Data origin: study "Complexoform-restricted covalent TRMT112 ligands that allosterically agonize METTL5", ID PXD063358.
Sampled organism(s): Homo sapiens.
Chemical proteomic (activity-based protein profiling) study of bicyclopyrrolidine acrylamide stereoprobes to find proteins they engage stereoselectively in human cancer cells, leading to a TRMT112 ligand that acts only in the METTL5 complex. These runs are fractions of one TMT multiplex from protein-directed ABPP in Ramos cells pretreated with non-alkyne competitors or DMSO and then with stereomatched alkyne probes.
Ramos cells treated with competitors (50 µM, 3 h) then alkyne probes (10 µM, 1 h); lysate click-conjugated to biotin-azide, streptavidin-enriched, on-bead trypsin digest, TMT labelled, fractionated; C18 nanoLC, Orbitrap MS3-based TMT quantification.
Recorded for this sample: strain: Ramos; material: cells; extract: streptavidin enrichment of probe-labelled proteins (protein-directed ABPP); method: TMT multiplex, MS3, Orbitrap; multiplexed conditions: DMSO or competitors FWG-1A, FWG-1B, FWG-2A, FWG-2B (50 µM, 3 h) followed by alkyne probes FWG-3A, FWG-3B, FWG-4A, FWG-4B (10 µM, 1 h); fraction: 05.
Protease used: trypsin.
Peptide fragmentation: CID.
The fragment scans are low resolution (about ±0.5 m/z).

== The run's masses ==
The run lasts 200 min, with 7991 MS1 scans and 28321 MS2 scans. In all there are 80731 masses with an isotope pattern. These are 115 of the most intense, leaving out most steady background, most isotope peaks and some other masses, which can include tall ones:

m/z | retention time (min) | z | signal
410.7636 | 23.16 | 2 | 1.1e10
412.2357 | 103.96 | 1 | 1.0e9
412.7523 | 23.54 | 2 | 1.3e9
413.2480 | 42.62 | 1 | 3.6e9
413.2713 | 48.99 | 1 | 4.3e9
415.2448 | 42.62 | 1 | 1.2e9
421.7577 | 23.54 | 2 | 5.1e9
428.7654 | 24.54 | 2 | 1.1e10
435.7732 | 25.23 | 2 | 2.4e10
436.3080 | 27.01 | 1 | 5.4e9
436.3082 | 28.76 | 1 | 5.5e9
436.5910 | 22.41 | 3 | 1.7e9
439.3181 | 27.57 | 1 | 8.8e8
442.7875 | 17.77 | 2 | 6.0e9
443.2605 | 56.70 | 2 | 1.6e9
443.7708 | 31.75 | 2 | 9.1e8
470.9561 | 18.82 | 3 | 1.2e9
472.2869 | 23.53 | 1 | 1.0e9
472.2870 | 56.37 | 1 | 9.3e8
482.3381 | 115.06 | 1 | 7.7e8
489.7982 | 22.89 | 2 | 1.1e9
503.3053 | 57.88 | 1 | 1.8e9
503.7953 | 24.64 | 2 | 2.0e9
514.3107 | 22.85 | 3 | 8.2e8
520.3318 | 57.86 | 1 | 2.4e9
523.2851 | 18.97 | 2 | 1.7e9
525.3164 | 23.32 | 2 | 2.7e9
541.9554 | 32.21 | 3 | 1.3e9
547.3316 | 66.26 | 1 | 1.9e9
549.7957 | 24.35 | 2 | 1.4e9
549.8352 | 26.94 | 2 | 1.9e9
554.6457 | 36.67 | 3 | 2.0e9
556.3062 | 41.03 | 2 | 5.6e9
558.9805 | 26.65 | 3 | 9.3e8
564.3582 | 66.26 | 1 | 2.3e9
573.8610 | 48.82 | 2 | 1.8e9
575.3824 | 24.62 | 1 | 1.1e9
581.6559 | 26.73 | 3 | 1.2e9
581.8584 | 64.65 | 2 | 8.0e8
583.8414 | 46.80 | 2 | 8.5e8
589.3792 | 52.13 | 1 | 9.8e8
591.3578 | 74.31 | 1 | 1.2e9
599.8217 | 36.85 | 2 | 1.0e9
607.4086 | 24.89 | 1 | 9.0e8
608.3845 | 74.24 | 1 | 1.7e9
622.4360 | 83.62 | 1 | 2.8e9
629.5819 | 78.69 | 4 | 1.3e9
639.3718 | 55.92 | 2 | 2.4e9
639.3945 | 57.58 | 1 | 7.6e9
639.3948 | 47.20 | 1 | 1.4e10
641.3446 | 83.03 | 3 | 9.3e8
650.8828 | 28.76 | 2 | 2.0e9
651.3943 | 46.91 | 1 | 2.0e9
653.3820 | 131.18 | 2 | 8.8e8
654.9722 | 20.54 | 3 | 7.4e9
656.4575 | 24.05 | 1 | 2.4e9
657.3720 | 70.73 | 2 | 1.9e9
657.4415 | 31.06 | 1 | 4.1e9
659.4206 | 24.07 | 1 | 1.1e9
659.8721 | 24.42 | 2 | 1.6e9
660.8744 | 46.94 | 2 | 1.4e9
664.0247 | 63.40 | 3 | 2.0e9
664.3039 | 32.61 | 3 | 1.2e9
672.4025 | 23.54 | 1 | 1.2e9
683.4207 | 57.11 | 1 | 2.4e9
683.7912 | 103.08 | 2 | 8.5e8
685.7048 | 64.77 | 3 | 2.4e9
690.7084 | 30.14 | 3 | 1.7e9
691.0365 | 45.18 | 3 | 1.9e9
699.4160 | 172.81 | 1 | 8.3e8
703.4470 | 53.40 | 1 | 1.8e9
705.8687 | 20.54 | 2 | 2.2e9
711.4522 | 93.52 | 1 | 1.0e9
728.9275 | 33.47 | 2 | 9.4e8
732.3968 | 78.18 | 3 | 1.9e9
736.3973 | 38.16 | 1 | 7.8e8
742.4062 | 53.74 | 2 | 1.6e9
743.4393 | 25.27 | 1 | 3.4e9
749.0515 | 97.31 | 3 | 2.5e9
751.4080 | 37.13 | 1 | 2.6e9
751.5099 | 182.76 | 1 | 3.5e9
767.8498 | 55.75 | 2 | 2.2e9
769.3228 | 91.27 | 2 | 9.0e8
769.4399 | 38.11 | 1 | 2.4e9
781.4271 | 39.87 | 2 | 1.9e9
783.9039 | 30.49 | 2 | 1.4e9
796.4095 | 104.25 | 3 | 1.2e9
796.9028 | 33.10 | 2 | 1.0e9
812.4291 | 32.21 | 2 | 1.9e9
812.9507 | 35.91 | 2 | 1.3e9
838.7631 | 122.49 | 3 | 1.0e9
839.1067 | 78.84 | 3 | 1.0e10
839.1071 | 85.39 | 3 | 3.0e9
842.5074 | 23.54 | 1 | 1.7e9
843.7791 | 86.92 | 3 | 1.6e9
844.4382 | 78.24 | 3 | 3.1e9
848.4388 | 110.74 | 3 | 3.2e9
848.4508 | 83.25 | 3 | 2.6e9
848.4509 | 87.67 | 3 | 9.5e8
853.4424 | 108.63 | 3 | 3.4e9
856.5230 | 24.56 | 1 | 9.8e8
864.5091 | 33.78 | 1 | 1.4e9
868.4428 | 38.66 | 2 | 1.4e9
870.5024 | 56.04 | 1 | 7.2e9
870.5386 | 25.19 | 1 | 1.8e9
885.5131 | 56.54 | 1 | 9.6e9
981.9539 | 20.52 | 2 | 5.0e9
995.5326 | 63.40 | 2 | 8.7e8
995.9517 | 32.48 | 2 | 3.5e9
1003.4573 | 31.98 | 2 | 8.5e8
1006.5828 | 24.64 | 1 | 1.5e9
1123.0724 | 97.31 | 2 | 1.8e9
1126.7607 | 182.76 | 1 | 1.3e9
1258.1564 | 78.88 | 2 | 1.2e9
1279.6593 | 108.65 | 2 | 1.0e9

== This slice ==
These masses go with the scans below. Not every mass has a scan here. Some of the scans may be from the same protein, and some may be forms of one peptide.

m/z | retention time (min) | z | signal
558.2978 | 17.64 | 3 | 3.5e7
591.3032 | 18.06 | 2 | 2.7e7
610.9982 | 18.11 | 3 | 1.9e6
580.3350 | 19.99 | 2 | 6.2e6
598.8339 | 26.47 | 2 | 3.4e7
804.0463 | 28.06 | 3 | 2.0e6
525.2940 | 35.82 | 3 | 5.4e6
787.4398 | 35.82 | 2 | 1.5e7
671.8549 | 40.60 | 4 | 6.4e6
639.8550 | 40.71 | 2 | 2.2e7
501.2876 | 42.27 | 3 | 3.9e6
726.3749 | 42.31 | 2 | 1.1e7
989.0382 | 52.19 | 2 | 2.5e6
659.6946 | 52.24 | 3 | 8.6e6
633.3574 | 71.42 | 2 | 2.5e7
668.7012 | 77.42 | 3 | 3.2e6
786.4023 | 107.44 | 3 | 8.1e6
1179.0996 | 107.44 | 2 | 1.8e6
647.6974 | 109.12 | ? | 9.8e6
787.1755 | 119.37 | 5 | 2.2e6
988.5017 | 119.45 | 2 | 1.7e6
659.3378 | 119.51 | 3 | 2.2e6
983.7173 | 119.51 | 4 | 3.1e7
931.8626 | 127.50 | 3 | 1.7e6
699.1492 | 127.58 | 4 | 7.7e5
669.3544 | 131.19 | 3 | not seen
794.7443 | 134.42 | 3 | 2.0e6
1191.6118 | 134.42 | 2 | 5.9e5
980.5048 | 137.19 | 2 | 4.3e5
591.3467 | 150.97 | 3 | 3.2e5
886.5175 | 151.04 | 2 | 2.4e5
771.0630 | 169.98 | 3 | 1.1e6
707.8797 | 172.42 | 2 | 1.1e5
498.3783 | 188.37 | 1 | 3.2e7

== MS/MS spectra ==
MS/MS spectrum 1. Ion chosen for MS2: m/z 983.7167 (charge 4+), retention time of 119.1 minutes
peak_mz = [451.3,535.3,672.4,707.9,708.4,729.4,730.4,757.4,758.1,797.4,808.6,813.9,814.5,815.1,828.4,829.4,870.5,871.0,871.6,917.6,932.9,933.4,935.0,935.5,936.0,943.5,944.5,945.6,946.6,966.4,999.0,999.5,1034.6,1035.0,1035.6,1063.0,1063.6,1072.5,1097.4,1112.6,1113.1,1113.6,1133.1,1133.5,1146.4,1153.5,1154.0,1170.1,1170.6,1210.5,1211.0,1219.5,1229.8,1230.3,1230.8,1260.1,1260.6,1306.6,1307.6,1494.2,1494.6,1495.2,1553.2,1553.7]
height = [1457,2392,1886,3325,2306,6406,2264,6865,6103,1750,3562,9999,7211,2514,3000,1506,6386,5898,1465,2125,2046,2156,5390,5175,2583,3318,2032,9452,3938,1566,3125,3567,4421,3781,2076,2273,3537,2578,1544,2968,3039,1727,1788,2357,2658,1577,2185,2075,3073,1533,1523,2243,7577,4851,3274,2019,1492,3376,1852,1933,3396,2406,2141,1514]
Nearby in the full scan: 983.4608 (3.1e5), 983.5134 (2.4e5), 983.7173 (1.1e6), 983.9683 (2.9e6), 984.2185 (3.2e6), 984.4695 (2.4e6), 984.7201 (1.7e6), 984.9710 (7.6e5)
Matched peaks: y5 (535.3) | y6 (672.4) | b10^2+ (707.9) | y7 (729.4) | y7 isotope (730.4) | b11^2+ (757.4) | y15^2+ (797.4) | b4 (808.6) | b12^2+ (813.9) | y8 (828.4) | y8 isotope (829.4) | b13^2+ (870.5) | a5 (917.6) | y18^2+ (932.9) | b14^2+ (935.0) | y9 (943.5) | y9 isotope (944.5) | b5 (945.6) | b5 isotope (946.6) | b15^2+ (999.0) | b16^2+ (1034.6) | b17^2+ (1063.0) | y10 (1072.5) | y21^2+ (1097.4) | b18^2+ (1113.1) | b29^3+ (1133.5) | y22^2+ (1153.5) | b19^2+ (1170.6) | y23^2+ (1210.5) | y11 (1219.5) | b32^3+ (1229.8) | y12 (1306.6) | y12 isotope (1307.6) | y29^2+ (1494.6) | b25^2+ (1495.2) | b26^2+ (1553.2)
Assignment: (+304.21)-FLNEHPGGEEVLLEQAGVDASESFEDVGHSSDAR
Assignment confidence: secure, 99%
Protein: Cytochrome b5 type B (CYB5B, O43169)

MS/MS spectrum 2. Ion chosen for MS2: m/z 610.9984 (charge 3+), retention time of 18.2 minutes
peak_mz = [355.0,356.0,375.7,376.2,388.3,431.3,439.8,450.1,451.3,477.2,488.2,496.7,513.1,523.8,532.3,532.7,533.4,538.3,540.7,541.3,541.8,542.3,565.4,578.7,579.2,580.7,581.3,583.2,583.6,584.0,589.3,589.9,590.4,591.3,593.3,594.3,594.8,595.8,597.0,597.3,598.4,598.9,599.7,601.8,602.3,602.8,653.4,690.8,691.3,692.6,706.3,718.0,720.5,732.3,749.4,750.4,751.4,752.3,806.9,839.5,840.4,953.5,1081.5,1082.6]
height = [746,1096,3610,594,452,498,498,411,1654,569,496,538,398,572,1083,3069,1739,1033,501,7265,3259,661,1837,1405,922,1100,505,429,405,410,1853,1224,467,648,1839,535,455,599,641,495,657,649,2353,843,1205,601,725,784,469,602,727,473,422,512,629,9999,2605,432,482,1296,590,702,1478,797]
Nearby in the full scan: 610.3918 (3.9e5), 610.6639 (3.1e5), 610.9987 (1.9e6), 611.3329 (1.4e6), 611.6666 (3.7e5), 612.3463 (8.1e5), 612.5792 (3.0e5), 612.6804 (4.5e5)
Matched peaks: y4^2+ (375.7) | y5^2+ (439.8) | y1 (451.3) | b6^2+ (477.2) | y6^2+ (496.7) | b7-H2O^2+ (532.3) | y2 (538.3) | b7^2+ (541.3) | y7^2+ (578.7) | b8^2+ (589.9) | b3-NH3 (602.3) | y3 (653.4) | y4 (750.4) | y4 isotope (751.4) | b5 (839.5) | b5 isotope (840.4) | b6 (953.5) | b7 (1081.5) | b7 isotope (1082.6)
Assignment: K(+304.21)ADGYNQPDSK(+304.21)
Assignment confidence: probable, 90%
Lower-ranked matches: (+304.21)-KADGYNQPDSK(+304.21) [outside chance, 5%]
Protein: Heterogeneous nuclear ribonucleoprotein Q (SYNCRIP, O60506) (or a close relative)

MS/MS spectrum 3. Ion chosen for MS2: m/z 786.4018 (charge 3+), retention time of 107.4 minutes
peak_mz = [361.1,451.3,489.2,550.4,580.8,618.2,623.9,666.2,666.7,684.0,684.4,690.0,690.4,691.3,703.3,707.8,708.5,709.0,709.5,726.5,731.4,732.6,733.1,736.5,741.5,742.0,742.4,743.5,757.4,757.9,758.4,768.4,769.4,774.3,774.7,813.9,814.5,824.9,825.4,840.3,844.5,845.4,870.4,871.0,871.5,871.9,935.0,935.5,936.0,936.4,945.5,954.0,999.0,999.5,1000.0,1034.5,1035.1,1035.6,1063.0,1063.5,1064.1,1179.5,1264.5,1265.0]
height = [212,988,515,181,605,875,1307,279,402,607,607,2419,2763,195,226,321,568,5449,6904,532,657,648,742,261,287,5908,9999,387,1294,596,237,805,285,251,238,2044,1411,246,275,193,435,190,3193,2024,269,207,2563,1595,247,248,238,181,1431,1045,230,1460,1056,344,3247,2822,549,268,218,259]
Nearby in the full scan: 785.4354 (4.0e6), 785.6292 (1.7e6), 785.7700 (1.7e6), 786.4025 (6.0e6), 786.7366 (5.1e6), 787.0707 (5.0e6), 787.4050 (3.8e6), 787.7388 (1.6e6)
Against scan 1, the neutral mass is about 1574.65 Da lighter. Shared peaks include scan 1's b10^2+, b11^2+, b12^2+, b13^2+, b14^2+, b15^2+, b16^2+ and b17^2+.
Matched peaks: y4 (361.1) | y5 (489.2) | y6 (618.2) | b10^2+ (707.8) | y7 (731.4) | b11^2+ (757.4) | b12^2+ (813.9) | y8 (844.5) | y8 isotope (845.4) | b13^2+ (870.4) | b14^2+ (935.0) | b5 (945.5) | b15^2+ (999.0) | b16^2+ (1034.5) | b17^2+ (1063.0)
Assignment: (+304.21)-FLNEHPGGEEVLLEQAGVD
Assignment confidence: secure, 99%
Protein: Cytochrome b5 type B (CYB5B, O43169)

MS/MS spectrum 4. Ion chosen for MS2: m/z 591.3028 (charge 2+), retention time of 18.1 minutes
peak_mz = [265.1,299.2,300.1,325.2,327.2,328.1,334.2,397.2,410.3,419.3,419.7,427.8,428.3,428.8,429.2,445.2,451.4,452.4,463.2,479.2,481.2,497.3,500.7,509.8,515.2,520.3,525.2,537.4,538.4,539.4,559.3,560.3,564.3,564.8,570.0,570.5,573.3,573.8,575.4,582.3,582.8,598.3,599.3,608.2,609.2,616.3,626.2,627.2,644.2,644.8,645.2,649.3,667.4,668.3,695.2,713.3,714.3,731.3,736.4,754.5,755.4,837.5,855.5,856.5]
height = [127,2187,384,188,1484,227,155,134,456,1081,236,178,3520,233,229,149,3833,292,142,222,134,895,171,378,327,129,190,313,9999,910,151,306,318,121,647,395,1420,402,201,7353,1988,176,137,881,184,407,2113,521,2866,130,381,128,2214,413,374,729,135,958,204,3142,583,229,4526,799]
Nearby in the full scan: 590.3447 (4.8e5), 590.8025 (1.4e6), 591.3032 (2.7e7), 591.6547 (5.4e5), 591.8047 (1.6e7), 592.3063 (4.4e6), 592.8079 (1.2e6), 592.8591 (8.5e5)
Matched peaks: a2 (299.2) | b2 (327.2) | b3-H2O (410.3) | y5-H2O^2+ (419.3) | b3 or y5^2+ (428.3) | y1 (451.4) | y1 isotope (452.4) | b4-H2O (497.3) | y6^2+ (509.8) | b4 (515.2) | y2 (538.4) | y2 isotope (539.4) | p-H2O^2+ (582.3) | a5 (616.3) | b5-H2O (626.2) | b5-H2O isotope (627.2) | b5 (644.2) | y3 (667.4) | y3 isotope (668.3) | b6-H2O (713.3) | b6-H2O isotope (714.3) | b6 (731.3) | y4-H2O (736.4) | y4 (754.5) | y4 isotope (755.4) | y5-H2O (837.5) | y5 (855.5) | y5 isotope (856.5)
Assignment: YYTSESK(+304.21)
Assignment confidence: secure, 99%
Protein: Cytochrome b5 type B (CYB5B, O43169)

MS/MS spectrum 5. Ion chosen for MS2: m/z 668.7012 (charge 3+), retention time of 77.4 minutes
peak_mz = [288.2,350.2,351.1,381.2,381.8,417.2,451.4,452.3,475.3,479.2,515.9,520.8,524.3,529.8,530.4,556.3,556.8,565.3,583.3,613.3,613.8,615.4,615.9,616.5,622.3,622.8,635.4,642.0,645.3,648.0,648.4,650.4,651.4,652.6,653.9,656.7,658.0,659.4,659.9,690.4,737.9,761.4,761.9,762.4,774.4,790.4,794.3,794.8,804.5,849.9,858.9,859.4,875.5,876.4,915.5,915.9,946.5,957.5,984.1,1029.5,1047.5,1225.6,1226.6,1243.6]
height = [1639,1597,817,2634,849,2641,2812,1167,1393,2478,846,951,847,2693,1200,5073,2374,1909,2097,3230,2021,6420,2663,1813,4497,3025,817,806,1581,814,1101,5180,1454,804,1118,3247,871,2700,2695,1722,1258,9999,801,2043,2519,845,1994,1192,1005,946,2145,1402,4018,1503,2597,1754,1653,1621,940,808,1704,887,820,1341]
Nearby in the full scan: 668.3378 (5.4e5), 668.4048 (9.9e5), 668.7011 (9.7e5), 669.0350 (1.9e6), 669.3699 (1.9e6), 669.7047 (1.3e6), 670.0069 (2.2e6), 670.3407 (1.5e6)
Matched peaks: y2 (288.2) | y3 (417.2) | b2 (475.3) | b8-H2O^2+ (520.8) | y9^2+ (524.3) | b8^2+ (529.8) | y4 (530.4) | b9-H2O^2+ (556.3) | y11-H2O^2+ (613.3) | b10^2+ (615.9) | y11^2+ (622.3) | y5 (645.3) | y12^2+ (658.0) | b4 (690.4) | b12^2+ (737.9) | b5 (761.4) | y6 (774.4) | b13^2+ (794.3) | b14-H2O^2+ (849.9) | b14^2+ (858.9) | y7 (875.5) | y7 isotope (876.4) | b15^2+ (915.5) | y8 (946.5) | b7 (957.5) | y9 (1047.5) | y11 (1243.6)
Assignment: (+304.21)-GISQAPVTATEDLEIR
Assignment confidence: secure, 99%
Protein: AarF domain-containing protein kinase 1 (ADCK1, Q86TW2)

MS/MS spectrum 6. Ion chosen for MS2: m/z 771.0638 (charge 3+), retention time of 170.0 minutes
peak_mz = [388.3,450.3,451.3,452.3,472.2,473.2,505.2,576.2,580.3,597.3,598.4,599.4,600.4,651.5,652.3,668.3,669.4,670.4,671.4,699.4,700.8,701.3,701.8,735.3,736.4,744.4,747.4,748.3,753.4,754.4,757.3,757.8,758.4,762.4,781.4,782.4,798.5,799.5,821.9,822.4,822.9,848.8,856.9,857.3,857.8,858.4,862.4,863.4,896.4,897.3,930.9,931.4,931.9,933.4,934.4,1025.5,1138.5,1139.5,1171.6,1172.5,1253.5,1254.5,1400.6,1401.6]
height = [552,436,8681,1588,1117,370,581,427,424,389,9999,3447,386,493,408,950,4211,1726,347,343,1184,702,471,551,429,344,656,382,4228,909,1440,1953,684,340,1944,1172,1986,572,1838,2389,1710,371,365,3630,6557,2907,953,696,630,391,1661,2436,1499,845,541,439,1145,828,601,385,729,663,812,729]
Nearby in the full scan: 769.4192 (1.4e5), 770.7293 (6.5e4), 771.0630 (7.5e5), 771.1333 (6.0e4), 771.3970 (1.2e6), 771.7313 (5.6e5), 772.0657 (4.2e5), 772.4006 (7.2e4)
Matched peaks: y1 (451.3) | y1 isotope (452.3) | b4 (472.2) | b4 isotope (473.2) | y2-H2O (580.3) | y2 (598.4) | y2 isotope (599.4) | y3-H2O (651.5) | b6 (668.3) | y3 (669.4) | y3 isotope (670.4) | y9-H2O^2+ (699.4) | b12^2+ (700.8) | b13^2+ (757.8) | b7 (781.4) | b7 isotope (782.4) | y4 (798.5) | y4 isotope (799.5) | b14^2+ (821.9) | b15^2+ (857.8) | b8 (896.4) | b8 isotope (897.3) | b16^2+ (931.4) | b9 (1025.5) | b10 (1138.5) | b10 isotope (1139.5) | b11 (1253.5) | b11 isotope (1254.5) | b12 (1400.6) | b12 isotope (1401.6)
Assignment: NQDNPVIDEIDFLEAFK(+304.21)
Assignment confidence: secure, 99%
Protein: ATPase family gene 2 protein homolog B (AFG2B, Q9BVQ7)

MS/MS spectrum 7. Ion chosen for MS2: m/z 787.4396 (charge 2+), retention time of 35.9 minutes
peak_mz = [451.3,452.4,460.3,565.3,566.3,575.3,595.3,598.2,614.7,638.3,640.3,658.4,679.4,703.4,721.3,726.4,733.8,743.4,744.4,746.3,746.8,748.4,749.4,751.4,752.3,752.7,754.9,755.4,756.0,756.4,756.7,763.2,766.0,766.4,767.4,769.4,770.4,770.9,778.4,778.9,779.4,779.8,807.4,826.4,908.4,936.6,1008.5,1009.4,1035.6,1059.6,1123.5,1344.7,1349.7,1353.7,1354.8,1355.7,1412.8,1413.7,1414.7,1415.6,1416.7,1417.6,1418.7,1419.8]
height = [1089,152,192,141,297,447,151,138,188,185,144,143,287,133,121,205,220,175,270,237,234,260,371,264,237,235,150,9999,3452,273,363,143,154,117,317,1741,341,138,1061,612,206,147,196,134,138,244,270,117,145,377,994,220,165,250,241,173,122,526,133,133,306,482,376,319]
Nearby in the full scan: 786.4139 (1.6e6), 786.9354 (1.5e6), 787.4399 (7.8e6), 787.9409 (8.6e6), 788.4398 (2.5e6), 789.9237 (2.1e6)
Matched peaks: y1 (451.3) | y1 isotope (452.4) | y2 (566.3) | y3 (679.4) | b4-H2O (749.4) | b4 (767.4) | p-H2O^2+ (778.4) | y5 (936.6) | b6 (1008.5) | b6 isotope (1009.4) | b7 (1123.5)
Assignment: (+304.21)-SM(+15.99)VEQLDK(+304.21)
Assignment confidence: probable, 90%
Protein: BRCA2 and CDKN1A-interacting protein (BCCIP, Q9P287)

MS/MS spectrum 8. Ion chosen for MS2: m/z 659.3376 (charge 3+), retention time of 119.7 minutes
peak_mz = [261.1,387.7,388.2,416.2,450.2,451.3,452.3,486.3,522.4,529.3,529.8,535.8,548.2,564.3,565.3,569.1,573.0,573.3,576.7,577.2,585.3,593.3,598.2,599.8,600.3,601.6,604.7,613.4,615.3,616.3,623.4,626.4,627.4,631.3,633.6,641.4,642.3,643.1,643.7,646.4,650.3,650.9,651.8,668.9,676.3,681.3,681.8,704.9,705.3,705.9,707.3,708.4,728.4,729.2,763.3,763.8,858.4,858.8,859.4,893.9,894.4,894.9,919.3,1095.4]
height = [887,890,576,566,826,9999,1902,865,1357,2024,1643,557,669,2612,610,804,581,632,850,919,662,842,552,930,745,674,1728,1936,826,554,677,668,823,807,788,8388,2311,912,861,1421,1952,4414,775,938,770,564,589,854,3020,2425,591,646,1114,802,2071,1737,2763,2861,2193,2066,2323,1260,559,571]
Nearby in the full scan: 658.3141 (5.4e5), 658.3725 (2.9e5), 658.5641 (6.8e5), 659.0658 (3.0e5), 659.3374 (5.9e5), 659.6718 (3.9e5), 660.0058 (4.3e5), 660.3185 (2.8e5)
Matched peaks: b2 (261.1) | y4^2+ (387.7) | y1 (451.3) | y1 isotope (452.3) | y7^2+ (529.3) | y2 (564.3) | y2 isotope (565.3) | b10^2+ (573.3) | b12-H2O^2+ (641.4) | b12^2+ (650.3) | b14^2+ (763.3) | y13^2+ (858.8) | y14^2+ (894.4) | b8 (919.3)
Assignment: (+42.01)-M(+15.99)APDSDPFPEGPLLK(+304.21)
Assignment confidence: secure, 99%
Protein: ATPase family gene 2 protein homolog B (AFG2B, Q9BVQ7)

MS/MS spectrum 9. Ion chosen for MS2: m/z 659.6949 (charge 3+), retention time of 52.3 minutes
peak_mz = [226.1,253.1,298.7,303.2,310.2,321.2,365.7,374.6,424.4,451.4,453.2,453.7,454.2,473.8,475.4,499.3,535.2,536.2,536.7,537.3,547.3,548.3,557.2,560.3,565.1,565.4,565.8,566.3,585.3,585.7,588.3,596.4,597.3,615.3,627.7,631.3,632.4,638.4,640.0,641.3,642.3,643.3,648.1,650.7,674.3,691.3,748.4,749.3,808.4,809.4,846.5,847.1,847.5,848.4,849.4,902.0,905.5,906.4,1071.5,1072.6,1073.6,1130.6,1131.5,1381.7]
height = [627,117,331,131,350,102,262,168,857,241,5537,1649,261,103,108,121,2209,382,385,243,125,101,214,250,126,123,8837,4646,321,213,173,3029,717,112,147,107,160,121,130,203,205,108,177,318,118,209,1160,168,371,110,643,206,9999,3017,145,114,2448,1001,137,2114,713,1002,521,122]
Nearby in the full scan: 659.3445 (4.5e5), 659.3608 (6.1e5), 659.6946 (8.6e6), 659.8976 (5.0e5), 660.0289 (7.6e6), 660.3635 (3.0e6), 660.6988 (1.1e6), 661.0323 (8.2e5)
Matched peaks: y5^2+ (298.7) | b6^2+ (424.4) | y8^2+ (453.2) | b2 (475.4) | b8^2+ (536.7) | y10^2+ (565.8) | b9^2+ (585.3) | y5 (596.4) | y5 isotope (597.3) | b5 (748.4) | b5 isotope (749.3) | y7 (808.4) | y7 isotope (809.4) | b6 (847.5) | b6 isotope (848.4) | y8 (905.5) | y8 isotope (906.4) | b8 (1072.6) | b8 isotope (1073.6) | y10 (1130.6) | y10 isotope (1131.5) | b11 (1381.7)
Assignment: (+304.21)-AVESGVPQPPDPPVQR
Assignment confidence: secure, 99%
Protein: BRCA2 and CDKN1A-interacting protein (BCCIP, Q9P287)

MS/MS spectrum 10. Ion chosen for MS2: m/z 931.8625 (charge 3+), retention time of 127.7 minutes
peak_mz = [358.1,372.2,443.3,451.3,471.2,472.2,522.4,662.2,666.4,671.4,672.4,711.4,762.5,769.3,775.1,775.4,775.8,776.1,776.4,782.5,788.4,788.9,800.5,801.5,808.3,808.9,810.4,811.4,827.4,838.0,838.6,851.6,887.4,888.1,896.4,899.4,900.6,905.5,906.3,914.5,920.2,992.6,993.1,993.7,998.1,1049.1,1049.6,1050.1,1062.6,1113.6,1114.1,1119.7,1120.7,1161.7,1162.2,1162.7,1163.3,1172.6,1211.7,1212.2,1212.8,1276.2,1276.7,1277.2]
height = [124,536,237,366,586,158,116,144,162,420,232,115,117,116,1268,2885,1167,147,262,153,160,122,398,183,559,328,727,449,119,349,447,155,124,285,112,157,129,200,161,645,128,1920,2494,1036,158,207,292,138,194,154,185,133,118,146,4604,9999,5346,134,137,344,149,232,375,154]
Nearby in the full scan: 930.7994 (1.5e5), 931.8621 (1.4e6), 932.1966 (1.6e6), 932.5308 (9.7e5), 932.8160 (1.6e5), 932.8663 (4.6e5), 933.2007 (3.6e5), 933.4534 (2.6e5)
Matched peaks: b3 (372.2) | a4 (443.3) | y1 (451.3) | b4 (471.2) | b4 isotope (472.2) | y3 (671.4) | y3 isotope (672.4) | y15^3+ (775.4) | y4 (800.5) | y4 isotope (801.5) | y16^3+ (808.3) | b7 (810.4) | b7 isotope (811.4) | y9^2+ (838.0) | y12^2+ (992.6) | y13^2+ (1049.6) | y15^2+ (1162.7) | b18-H2O^2+ (1163.3) | y16^2+ (1212.2) | y17^2+ (1276.7)
Assignment: IEEVPELPLVVEDK(+304.21)VEGYK(+304.21)
Assignment confidence: secure, 99%
Protein: Large ribosomal subunit protein uL4 (RPL4, P36578)

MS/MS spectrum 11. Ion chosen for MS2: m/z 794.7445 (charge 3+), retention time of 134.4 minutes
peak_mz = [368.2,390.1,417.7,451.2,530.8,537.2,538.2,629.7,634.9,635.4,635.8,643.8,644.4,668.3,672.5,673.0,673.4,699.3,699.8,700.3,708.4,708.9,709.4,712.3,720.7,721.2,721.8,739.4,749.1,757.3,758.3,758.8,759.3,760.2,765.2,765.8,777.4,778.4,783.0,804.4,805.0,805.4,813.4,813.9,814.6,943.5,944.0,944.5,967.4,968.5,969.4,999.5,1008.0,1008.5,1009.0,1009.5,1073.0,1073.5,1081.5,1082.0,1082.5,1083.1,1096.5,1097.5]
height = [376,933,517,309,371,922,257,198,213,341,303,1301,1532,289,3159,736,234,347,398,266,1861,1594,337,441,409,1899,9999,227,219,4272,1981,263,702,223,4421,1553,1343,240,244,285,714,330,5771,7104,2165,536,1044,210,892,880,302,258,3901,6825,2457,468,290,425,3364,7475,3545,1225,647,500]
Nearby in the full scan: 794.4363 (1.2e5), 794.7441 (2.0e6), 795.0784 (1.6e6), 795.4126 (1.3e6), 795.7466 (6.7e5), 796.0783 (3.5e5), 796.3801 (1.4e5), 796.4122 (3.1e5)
Matched peaks: y3 (368.2) | b9^2+ (643.8) | b10^2+ (708.4) | y6-H2O (739.4) | y6 (757.3) | y6 isotope (758.3) | b12^2+ (813.9) | b14^2+ (944.0) | y8 (967.4) | b15^2+ (1008.5) | b16^2+ (1082.0) | y9 (1096.5) | y9 isotope (1097.5)
Assignment: TNGK(+304.21)EPELLEPIPYEFMA
Assignment confidence: probable, 90%
Protein: Large ribosomal subunit protein eL21 (RPL21, P46778)

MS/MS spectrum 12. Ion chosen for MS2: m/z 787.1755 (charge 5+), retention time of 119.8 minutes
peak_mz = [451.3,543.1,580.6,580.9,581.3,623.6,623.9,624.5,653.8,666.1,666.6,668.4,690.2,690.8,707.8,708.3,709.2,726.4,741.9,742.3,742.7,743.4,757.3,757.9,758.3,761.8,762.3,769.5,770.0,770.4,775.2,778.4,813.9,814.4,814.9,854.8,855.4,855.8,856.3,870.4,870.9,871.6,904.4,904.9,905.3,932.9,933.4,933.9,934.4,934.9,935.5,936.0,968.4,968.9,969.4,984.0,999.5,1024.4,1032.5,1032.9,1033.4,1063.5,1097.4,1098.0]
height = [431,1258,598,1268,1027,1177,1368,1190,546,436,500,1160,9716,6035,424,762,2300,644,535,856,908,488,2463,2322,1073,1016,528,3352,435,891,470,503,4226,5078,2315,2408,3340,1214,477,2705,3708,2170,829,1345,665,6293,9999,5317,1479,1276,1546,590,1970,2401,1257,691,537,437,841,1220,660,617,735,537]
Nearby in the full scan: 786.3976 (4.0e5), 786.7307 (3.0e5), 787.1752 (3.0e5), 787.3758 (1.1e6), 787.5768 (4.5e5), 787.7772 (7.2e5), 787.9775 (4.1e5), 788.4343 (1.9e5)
The same neutral mass as scan 1, at another charge. Shared peaks include that scan's b10^2+, b11^2+, b12^2+, b13^2+ and y18^2+.
Matched peaks: y12^2+ (653.8) | b10^2+ (707.8) | b11^2+ (757.3) | y14^2+ (761.8) | y22^3+ (769.5) | b12^2+ (814.4) | y16^2+ (854.8) | b13^2+ (870.9) | y17^2+ (904.9) | y18^2+ (933.4) | y19^2+ (968.4) | y20^2+ (1032.9)
Assignment: (+304.21)-FLNEHPGGEEVLLEQAGVDASESFEDVGHSSDAR
Assignment confidence: probable, 90%
Protein: Cytochrome b5 type B (CYB5B, O43169)

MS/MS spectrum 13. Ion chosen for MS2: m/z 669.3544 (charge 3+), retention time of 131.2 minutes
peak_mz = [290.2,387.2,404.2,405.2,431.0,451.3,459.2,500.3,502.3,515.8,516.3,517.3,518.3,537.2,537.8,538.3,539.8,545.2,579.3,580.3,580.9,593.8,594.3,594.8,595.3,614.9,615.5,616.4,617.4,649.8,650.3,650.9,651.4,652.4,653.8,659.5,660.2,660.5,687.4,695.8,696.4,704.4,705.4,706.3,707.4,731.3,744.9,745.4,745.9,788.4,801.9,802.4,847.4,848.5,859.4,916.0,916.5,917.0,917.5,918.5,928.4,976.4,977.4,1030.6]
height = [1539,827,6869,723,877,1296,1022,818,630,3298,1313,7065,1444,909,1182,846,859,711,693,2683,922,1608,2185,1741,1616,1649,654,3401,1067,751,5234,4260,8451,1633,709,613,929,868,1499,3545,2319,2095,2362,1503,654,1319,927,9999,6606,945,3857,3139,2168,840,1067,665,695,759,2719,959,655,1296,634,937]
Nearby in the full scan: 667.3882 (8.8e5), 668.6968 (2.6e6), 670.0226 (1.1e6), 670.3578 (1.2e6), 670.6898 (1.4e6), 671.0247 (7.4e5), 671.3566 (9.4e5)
Matched peaks: y2 (290.2) | y3-NH3 (387.2) | y3 (404.2) | y3 isotope (405.2) | y4-NH3 (500.3) | y4 (517.3) | y4 isotope (518.3) | y9^2+ (545.2) | b7^2+ (580.3) | y5 (616.4) | y5 isotope (617.4) | b8-H2O^2+ (651.4) | b3 (659.5) | b8^2+ (660.5) | y6 (687.4) | b9^2+ (695.8) | y12^2+ (731.3) | b10^2+ (745.4) | b4 (788.4) | b11^2+ (801.9) | y7 (847.4) | y7 isotope (848.5) | b13^2+ (916.5) | b5 (917.5) | b5 isotope (918.5) | y8 (976.4) | y8 isotope (977.4) | b6 (1030.6)
Assignment: (+304.21)-IQLEEIEC(+57.02)AVLNDR
Assignment confidence: secure, 99%
Protein: Aftiphilin (AFTPH, Q6ULP2)

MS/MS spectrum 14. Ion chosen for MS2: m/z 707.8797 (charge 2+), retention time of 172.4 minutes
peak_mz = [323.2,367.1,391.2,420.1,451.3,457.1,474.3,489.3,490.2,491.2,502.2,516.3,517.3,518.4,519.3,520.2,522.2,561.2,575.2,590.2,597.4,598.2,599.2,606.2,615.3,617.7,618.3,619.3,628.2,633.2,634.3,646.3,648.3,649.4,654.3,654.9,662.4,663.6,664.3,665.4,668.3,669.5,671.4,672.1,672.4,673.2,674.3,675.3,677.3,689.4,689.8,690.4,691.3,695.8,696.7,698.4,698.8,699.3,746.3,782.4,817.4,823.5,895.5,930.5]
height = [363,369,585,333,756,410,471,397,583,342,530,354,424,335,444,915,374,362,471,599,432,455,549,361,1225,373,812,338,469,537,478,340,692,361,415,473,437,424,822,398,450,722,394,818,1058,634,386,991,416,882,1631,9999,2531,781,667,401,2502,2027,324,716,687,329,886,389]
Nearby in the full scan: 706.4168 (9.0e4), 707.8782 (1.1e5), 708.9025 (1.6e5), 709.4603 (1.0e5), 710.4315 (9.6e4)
Matched peaks: nothing assigned
Assignment: unknown

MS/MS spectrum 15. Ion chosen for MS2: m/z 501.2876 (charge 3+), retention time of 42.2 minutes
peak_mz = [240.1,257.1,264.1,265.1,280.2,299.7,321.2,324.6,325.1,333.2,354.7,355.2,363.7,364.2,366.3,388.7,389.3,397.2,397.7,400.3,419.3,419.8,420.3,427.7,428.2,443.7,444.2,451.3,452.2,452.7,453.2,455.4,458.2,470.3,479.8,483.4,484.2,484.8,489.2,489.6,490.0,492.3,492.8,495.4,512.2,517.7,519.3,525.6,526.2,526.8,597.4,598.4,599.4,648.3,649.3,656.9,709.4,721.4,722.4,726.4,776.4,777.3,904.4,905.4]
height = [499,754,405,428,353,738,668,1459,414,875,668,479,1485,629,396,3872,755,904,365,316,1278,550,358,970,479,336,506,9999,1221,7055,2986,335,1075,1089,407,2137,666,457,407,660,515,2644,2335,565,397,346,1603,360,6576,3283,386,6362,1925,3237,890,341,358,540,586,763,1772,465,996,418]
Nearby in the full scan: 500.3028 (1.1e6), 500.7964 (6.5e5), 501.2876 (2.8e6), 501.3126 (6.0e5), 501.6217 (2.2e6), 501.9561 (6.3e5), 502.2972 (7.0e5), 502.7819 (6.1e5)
Matched peaks: b3^2+ (324.6) | y3^2+ (363.7) | b4^2+ (388.7) | y4^2+ (427.7) | y1 (451.3) | y1 isotope (452.2) | b5^2+ (452.7) | y5-H2O^2+ (483.4) | y5^2+ (492.3) | b2 (519.3) | b6^2+ (526.2) | y2 (598.4) | y2 isotope (599.4) | b3 (648.3) | b3 isotope (649.3) | y3-NH3 (709.4) | y3 (726.4) | b4 (776.4) | b4 isotope (777.3) | b5 (904.4) | b5 isotope (905.4)
Assignment: (+304.21)-DVEQQFK(+304.21)
Assignment confidence: secure, 99%
Protein: DNA replication licensing factor MCM6 (MCM6, Q14566)

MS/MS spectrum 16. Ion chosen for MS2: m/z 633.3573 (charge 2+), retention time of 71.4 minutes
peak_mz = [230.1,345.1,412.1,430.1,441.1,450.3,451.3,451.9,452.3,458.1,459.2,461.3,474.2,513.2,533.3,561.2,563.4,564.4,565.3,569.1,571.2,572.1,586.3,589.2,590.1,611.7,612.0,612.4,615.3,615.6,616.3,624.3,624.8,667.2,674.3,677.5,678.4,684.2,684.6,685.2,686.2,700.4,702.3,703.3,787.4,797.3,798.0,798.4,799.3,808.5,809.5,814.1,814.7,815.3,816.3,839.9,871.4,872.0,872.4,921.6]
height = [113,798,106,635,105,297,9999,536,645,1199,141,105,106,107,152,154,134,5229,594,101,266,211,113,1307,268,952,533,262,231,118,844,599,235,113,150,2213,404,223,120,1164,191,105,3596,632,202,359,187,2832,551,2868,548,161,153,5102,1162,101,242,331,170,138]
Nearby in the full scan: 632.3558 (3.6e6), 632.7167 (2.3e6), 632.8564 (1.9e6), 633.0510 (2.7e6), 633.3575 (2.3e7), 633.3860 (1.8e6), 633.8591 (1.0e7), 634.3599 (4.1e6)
Matched peaks: y1 (451.3) | y2 (564.4) | y2 isotope (565.3) | y3 (678.4) | b6-H2O (684.2) | b6-NH3 (685.2) | b6-NH3 isotope (686.2) | b6 (702.3) | b6 isotope (703.3) | a7 (787.4) | b7-H2O (797.3) | b7-NH3 (798.4) | b7-NH3 isotope (799.3) | b7 (815.3) | b7 isotope (816.3)
Assignment: MDLVENIK(+304.21)
Assignment confidence: probable, 90%
Protein: Putative protein PLEKHA9 (PLEKHA8P1, O95397)

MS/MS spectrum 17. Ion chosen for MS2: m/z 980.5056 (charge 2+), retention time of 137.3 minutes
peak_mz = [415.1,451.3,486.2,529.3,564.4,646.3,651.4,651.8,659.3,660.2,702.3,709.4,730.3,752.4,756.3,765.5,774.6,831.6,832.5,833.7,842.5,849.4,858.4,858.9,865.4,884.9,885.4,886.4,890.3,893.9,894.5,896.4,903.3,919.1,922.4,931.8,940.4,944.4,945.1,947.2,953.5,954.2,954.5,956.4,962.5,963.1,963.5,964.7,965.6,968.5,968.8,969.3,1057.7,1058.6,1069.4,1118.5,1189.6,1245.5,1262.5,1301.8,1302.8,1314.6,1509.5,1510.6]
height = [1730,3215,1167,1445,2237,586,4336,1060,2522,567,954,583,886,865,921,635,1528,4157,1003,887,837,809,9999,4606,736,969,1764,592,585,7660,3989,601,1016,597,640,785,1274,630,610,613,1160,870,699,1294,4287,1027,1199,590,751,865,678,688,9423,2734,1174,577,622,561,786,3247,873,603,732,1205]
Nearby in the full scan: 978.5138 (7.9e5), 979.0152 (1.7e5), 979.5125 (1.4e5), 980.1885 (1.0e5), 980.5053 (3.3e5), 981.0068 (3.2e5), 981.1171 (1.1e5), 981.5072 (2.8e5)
Against scan 8, this peptide measures about 15.99 Da lighter. Recurring here: scan 8's y1, y2, y7^2+ and y13^2+. Moved by the same mass: scan 8's b8 to 903.3.
Matched peaks: y1 (451.3) | y7^2+ (529.3) | y2 (564.4) | y9^2+ (651.4) | b6 (659.3) | b6 isotope (660.2) | y11^2+ (752.4) | b7 (756.3) | y4 (774.6) | y5 (831.6) | y5 isotope (832.5) | y13^2+ (858.4) | b8-H2O (885.4) | b8-H2O isotope (886.4) | y14^2+ (893.9) | b8 (903.3) | y7 (1057.7) | y7 isotope (1058.6) | y9 (1301.8) | y9 isotope (1302.8)
Assignment: (+42.01)-MAPDSDPFPEGPLLK(+304.21)
Assignment confidence: secure, 99%
Protein: ATPase family gene 2 protein homolog B (AFG2B, Q9BVQ7)

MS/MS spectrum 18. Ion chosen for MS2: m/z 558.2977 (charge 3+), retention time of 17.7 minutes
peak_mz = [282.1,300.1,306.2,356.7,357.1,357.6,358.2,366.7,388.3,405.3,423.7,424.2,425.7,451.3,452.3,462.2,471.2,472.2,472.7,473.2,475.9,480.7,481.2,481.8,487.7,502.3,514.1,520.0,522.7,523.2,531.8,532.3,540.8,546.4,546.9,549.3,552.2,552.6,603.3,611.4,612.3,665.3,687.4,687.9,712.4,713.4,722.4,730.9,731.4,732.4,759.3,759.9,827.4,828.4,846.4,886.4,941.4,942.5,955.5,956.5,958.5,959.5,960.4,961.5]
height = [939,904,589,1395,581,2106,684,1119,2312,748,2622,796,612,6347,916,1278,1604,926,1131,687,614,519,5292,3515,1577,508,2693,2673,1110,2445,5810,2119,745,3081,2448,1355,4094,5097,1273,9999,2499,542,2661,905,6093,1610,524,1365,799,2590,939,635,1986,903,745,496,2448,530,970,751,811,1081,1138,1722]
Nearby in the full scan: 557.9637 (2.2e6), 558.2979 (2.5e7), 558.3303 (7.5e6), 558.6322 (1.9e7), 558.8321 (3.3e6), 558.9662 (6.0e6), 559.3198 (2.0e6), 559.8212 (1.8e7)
Matched peaks: b3-H2O (282.1) | b3 (300.1) | y2^2+ (306.2) | y3^2+ (356.7) | b4^2+ (366.7) | y4-H2O^2+ (405.3) | b5^2+ (423.7) | y1 (451.3) | y1 isotope (452.3) | y5^2+ (471.2) | b6^2+ (481.2) | b7-H2O^2+ (522.7) | b7^2+ (531.8) | p-H2O^3+ (552.6) | y2 (611.4) | y2 isotope (612.3) | y6^2+ (687.4) | y3 (712.4) | y3 isotope (713.4) | y7^2+ (730.9) | b4 (732.4) | y4 (827.4) | y4 isotope (828.4) | b5 (846.4) | y5 (941.4) | y5 isotope (942.5) | b6 (961.5)
Assignment: DPSK(+304.21)NDTC(+57.02)K(+304.21)
Assignment confidence: secure, 99%
Protein: Cytochrome b5 type B (CYB5B, O43169)

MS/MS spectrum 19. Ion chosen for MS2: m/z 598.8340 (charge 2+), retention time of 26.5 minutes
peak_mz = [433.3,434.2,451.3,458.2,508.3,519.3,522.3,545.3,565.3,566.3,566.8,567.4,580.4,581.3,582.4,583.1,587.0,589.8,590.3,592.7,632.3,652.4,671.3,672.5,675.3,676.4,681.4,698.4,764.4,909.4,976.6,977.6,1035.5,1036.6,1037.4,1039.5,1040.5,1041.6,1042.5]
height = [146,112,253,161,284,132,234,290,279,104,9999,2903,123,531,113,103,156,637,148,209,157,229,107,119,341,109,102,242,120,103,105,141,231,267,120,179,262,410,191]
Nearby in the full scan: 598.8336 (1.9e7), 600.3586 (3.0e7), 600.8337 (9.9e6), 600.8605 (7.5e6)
Matched peaks: y4 (522.3) | p-H2O^2+ (589.8) | b3 (675.3) | b3 isotope (676.4)
Assignment: (+304.21)-QLESM(+15.99)IR
Assignment confidence: probable, 90%
Protein: DNA replication licensing factor MCM6 (MCM6, Q14566)

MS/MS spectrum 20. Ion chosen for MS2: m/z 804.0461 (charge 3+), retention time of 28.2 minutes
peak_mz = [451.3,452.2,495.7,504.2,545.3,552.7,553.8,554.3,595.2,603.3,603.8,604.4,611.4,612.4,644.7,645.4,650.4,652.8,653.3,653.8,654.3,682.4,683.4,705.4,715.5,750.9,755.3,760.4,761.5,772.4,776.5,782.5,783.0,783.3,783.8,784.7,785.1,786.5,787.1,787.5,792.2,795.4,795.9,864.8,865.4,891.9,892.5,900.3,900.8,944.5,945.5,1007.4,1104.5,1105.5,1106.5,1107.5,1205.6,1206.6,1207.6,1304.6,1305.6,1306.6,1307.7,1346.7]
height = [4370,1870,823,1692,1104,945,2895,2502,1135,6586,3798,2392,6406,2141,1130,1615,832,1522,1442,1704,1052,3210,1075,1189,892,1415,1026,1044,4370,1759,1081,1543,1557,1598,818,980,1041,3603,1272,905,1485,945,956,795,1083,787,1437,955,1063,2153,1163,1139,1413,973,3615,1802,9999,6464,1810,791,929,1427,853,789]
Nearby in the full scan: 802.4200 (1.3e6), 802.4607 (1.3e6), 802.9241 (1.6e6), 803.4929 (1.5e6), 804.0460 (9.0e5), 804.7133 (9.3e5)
Matched peaks: y1 (451.3) | b8^2+ (553.8) | b9^2+ (603.3) | y2 (611.4) | y2 isotope (612.4) | b4 (650.4) | y8^2+ (652.8) | b10^2+ (653.8) | y3 (682.4) | y3 isotope (683.4) | b12-H2O^2+ (782.5) | b13^2+ (865.4) | b6 (892.5) | b14^2+ (900.3) | y5 (944.5) | y5 isotope (945.5) | b7 (1007.4) | y6 (1104.5) | y6 isotope (1105.5) | b8 (1106.5) | b8 isotope (1107.5) | y7 or b9 (1205.6) | y8 (1304.6) | b10 (1306.6) | b10 isotope (1307.7)
Assignment: (+304.21)-GSSNNQDVVTC(+57.02)DM(+15.99)AC(+57.02)K(+304.21)
Assignment confidence: secure, 99%
Protein: Transmembrane protein 214 (TMEM214, Q6NUQ4)

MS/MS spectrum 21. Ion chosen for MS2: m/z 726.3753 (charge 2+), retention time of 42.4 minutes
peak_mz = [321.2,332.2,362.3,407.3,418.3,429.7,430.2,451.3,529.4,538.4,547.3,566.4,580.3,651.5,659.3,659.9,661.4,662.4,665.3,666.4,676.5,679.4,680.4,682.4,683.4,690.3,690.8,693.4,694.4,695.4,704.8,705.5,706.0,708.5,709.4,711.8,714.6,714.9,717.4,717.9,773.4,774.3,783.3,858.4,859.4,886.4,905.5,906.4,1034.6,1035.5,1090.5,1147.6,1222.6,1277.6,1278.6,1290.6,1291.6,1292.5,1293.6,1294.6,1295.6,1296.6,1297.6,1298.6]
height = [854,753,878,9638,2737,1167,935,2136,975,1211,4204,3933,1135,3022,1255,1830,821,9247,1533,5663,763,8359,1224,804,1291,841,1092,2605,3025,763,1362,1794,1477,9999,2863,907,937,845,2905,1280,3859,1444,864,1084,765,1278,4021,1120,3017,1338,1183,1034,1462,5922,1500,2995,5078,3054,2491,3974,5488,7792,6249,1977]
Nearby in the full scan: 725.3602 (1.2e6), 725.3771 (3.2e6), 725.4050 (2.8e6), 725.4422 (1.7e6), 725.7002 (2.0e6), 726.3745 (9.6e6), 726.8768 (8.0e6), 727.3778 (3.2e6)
Matched peaks: b1 (362.3) | y3 (418.3) | a3 (538.4) | y4 (547.3) | b3 (566.4) | a4 (651.5) | y5-NH3 (659.3) | b4-H2O (661.4) | b4 (679.4) | b4 isotope (680.4) | p-H2O^2+ (717.4) | y6 (773.4) | y6 isotope (774.3) | y7 (886.4) | b6 (905.5) | b6 isotope (906.4) | b7 (1034.6) | b7 isotope (1035.5) | y9 (1090.5) | b9 (1277.6) | b9 isotope (1278.6)
Assignment: (+304.21)-GGFLPEEQDR
Assignment confidence: secure, 99%
Protein: Kinesin-like protein KIF15 (KIF15, Q9NS87)

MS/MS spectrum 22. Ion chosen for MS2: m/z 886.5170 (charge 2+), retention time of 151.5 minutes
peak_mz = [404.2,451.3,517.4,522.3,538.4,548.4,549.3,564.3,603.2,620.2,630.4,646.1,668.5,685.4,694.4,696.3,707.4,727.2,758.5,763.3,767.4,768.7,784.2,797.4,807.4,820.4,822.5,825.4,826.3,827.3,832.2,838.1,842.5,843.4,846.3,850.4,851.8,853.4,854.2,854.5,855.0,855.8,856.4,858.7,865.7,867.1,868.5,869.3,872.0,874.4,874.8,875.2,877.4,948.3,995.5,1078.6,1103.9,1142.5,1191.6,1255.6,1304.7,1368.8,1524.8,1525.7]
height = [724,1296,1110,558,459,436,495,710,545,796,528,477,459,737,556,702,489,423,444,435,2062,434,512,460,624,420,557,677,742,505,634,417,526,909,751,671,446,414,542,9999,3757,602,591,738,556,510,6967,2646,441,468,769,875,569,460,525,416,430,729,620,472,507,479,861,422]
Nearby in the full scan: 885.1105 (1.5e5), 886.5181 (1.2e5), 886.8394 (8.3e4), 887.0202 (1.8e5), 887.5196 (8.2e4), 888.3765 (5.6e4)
Matched peaks: b1 (404.2) | y1 (451.3) | b2 (517.4) | y2 (538.4) | b3 (630.4) | y3 (685.4) | y5 (995.5) | y6 (1142.5) | y7 (1255.6) | y8 (1368.8)
Assignment: (+304.21)-VLIM(+15.99)YFFSK(+304.21)
Assignment confidence: probable, 90%
Protein: Nucleoporin NDC1 (NDC1, Q9BTX1)

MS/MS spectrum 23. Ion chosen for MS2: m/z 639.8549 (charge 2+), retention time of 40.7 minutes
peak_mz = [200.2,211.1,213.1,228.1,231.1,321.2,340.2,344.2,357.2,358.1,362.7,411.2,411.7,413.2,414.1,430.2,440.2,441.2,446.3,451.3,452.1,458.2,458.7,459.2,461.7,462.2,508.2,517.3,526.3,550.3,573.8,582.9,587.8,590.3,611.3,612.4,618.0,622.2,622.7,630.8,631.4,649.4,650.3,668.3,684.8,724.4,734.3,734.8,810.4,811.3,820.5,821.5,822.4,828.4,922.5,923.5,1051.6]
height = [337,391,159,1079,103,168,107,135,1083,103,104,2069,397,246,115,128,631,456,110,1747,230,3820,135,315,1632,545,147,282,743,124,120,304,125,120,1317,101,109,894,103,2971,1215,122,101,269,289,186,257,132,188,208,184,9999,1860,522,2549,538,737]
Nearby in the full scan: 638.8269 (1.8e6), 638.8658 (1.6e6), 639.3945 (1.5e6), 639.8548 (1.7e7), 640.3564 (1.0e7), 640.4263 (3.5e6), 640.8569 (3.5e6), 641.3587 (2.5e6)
Matched peaks: a2 (200.2) | b2-NH3 (211.1) | b2 (228.1) | b3 (357.2) | b3 isotope (358.1) | y4^2+ (411.2) | b4-H2O (440.2) | y1 (451.3) | y1 isotope (452.1) | b4 (458.2) | y5^2+ (461.7) | y6-H2O^2+ (517.3) | y6^2+ (526.3) | y7^2+ (582.9) | y2 (611.3) | y2 isotope (612.4) | p-H2O^2+ (630.8) | b6 (668.3) | y3 (724.4) | b7-NH3 (811.3) | y4 (821.5) | y4 isotope (822.4) | b7 (828.4) | y5 (922.5) | y5 isotope (923.5) | y6 (1051.6)
Assignment: NLETPLC(+57.02)K(+304.21)
Assignment confidence: secure, 99%
Protein: Adenylate kinase 2, mitochondrial (AK2, P54819)

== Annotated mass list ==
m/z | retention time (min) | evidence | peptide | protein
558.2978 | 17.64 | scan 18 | DPSK(+304.21)NDTC(+57.02)K(+304.21) | CYB5B
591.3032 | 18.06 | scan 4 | YYTSESK(+304.21) | CYB5B
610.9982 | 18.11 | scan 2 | K(+304.21)ADGYNQPDSK(+304.21) (site uncertain) | SYNCRIP (or a close relative)
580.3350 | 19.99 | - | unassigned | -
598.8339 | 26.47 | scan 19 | (+304.21)-QLESM(+15.99)IR | MCM6
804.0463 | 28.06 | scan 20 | (+304.21)-GSSNNQDVVTC(+57.02)DM(+15.99)AC(+57.02)K(+304.21) | TMEM214
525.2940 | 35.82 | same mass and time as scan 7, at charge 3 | (+304.21)-SM(+15.99)VEQLDK(+304.21) | BCCIP
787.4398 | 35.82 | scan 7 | (+304.21)-SM(+15.99)VEQLDK(+304.21) | BCCIP
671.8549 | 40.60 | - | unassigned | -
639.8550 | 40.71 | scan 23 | NLETPLC(+57.02)K(+304.21) | AK2
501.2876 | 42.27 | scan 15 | (+304.21)-DVEQQFK(+304.21) | MCM6
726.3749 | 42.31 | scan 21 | (+304.21)-GGFLPEEQDR | KIF15
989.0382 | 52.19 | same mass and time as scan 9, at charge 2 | (+304.21)-AVESGVPQPPDPPVQR | BCCIP
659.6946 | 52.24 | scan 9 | (+304.21)-AVESGVPQPPDPPVQR | BCCIP
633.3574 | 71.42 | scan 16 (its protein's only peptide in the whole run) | MDLVENIK(+304.21) | PLEKHA8P1 (rests on one peptide)
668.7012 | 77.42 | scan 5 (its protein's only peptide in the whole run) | (+304.21)-GISQAPVTATEDLEIR | ADCK1 (rests on one peptide)
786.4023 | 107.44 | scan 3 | (+304.21)-FLNEHPGGEEVLLEQAGVD | CYB5B
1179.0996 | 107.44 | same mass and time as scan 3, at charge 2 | (+304.21)-FLNEHPGGEEVLLEQAGVD | CYB5B
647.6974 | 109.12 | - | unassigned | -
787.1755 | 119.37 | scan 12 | (+304.21)-FLNEHPGGEEVLLEQAGVDASESFEDVGHSSDAR | CYB5B
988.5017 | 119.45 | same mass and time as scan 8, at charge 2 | (+42.01)-M(+15.99)APDSDPFPEGPLLK(+304.21) | AFG2B
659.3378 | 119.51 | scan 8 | (+42.01)-M(+15.99)APDSDPFPEGPLLK(+304.21) | AFG2B
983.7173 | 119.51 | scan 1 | (+304.21)-FLNEHPGGEEVLLEQAGVDASESFEDVGHSSDAR | CYB5B
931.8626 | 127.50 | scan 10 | IEEVPELPLVVEDK(+304.21)VEGYK(+304.21) | RPL4
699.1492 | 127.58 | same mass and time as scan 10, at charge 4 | IEEVPELPLVVEDK(+304.21)VEGYK(+304.21) | RPL4
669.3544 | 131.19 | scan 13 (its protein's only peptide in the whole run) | (+304.21)-IQLEEIEC(+57.02)AVLNDR | AFTPH (rests on one peptide)
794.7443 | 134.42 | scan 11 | TNGK(+304.21)EPELLEPIPYEFMA | RPL21
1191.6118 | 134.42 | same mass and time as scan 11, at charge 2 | TNGK(+304.21)EPELLEPIPYEFMA | RPL21
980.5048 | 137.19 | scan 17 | (+42.01)-MAPDSDPFPEGPLLK(+304.21) | AFG2B
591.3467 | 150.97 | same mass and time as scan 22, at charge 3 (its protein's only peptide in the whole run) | (+304.21)-VLIM(+15.99)YFFSK(+304.21) | NDC1 (rests on one peptide)
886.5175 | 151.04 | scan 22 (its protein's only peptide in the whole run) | (+304.21)-VLIM(+15.99)YFFSK(+304.21) | NDC1 (rests on one peptide)
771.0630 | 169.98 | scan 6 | NQDNPVIDEIDFLEAFK(+304.21) | AFG2B
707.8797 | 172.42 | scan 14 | unassigned | -
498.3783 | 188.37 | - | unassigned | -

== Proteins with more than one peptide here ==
- Scans 1, 3, 4, 12 and 18: 4 peptides of Cytochrome b5 type B (CYB5B, O43169). These scans cover residues 55-88, 112-120 and 142-148 of its 150 residues.
- Scans 6, 8 and 17: 2 peptides of ATPase family gene 2 protein homolog B (AFG2B, Q9BVQ7). These scans cover residues 1-15 and 426-442 of its 753 residues.
- Scans 7 and 9: 2 peptides of BRCA2 and CDKN1A-interacting protein (BCCIP, Q9P287). These scans cover residues 9-24 and 160-167 of its 314 residues.
- Scans 15 and 19: 2 peptides of DNA replication licensing factor MCM6 (MCM6, Q14566). These scans cover residues 167-173 and 620-626 of its 821 residues.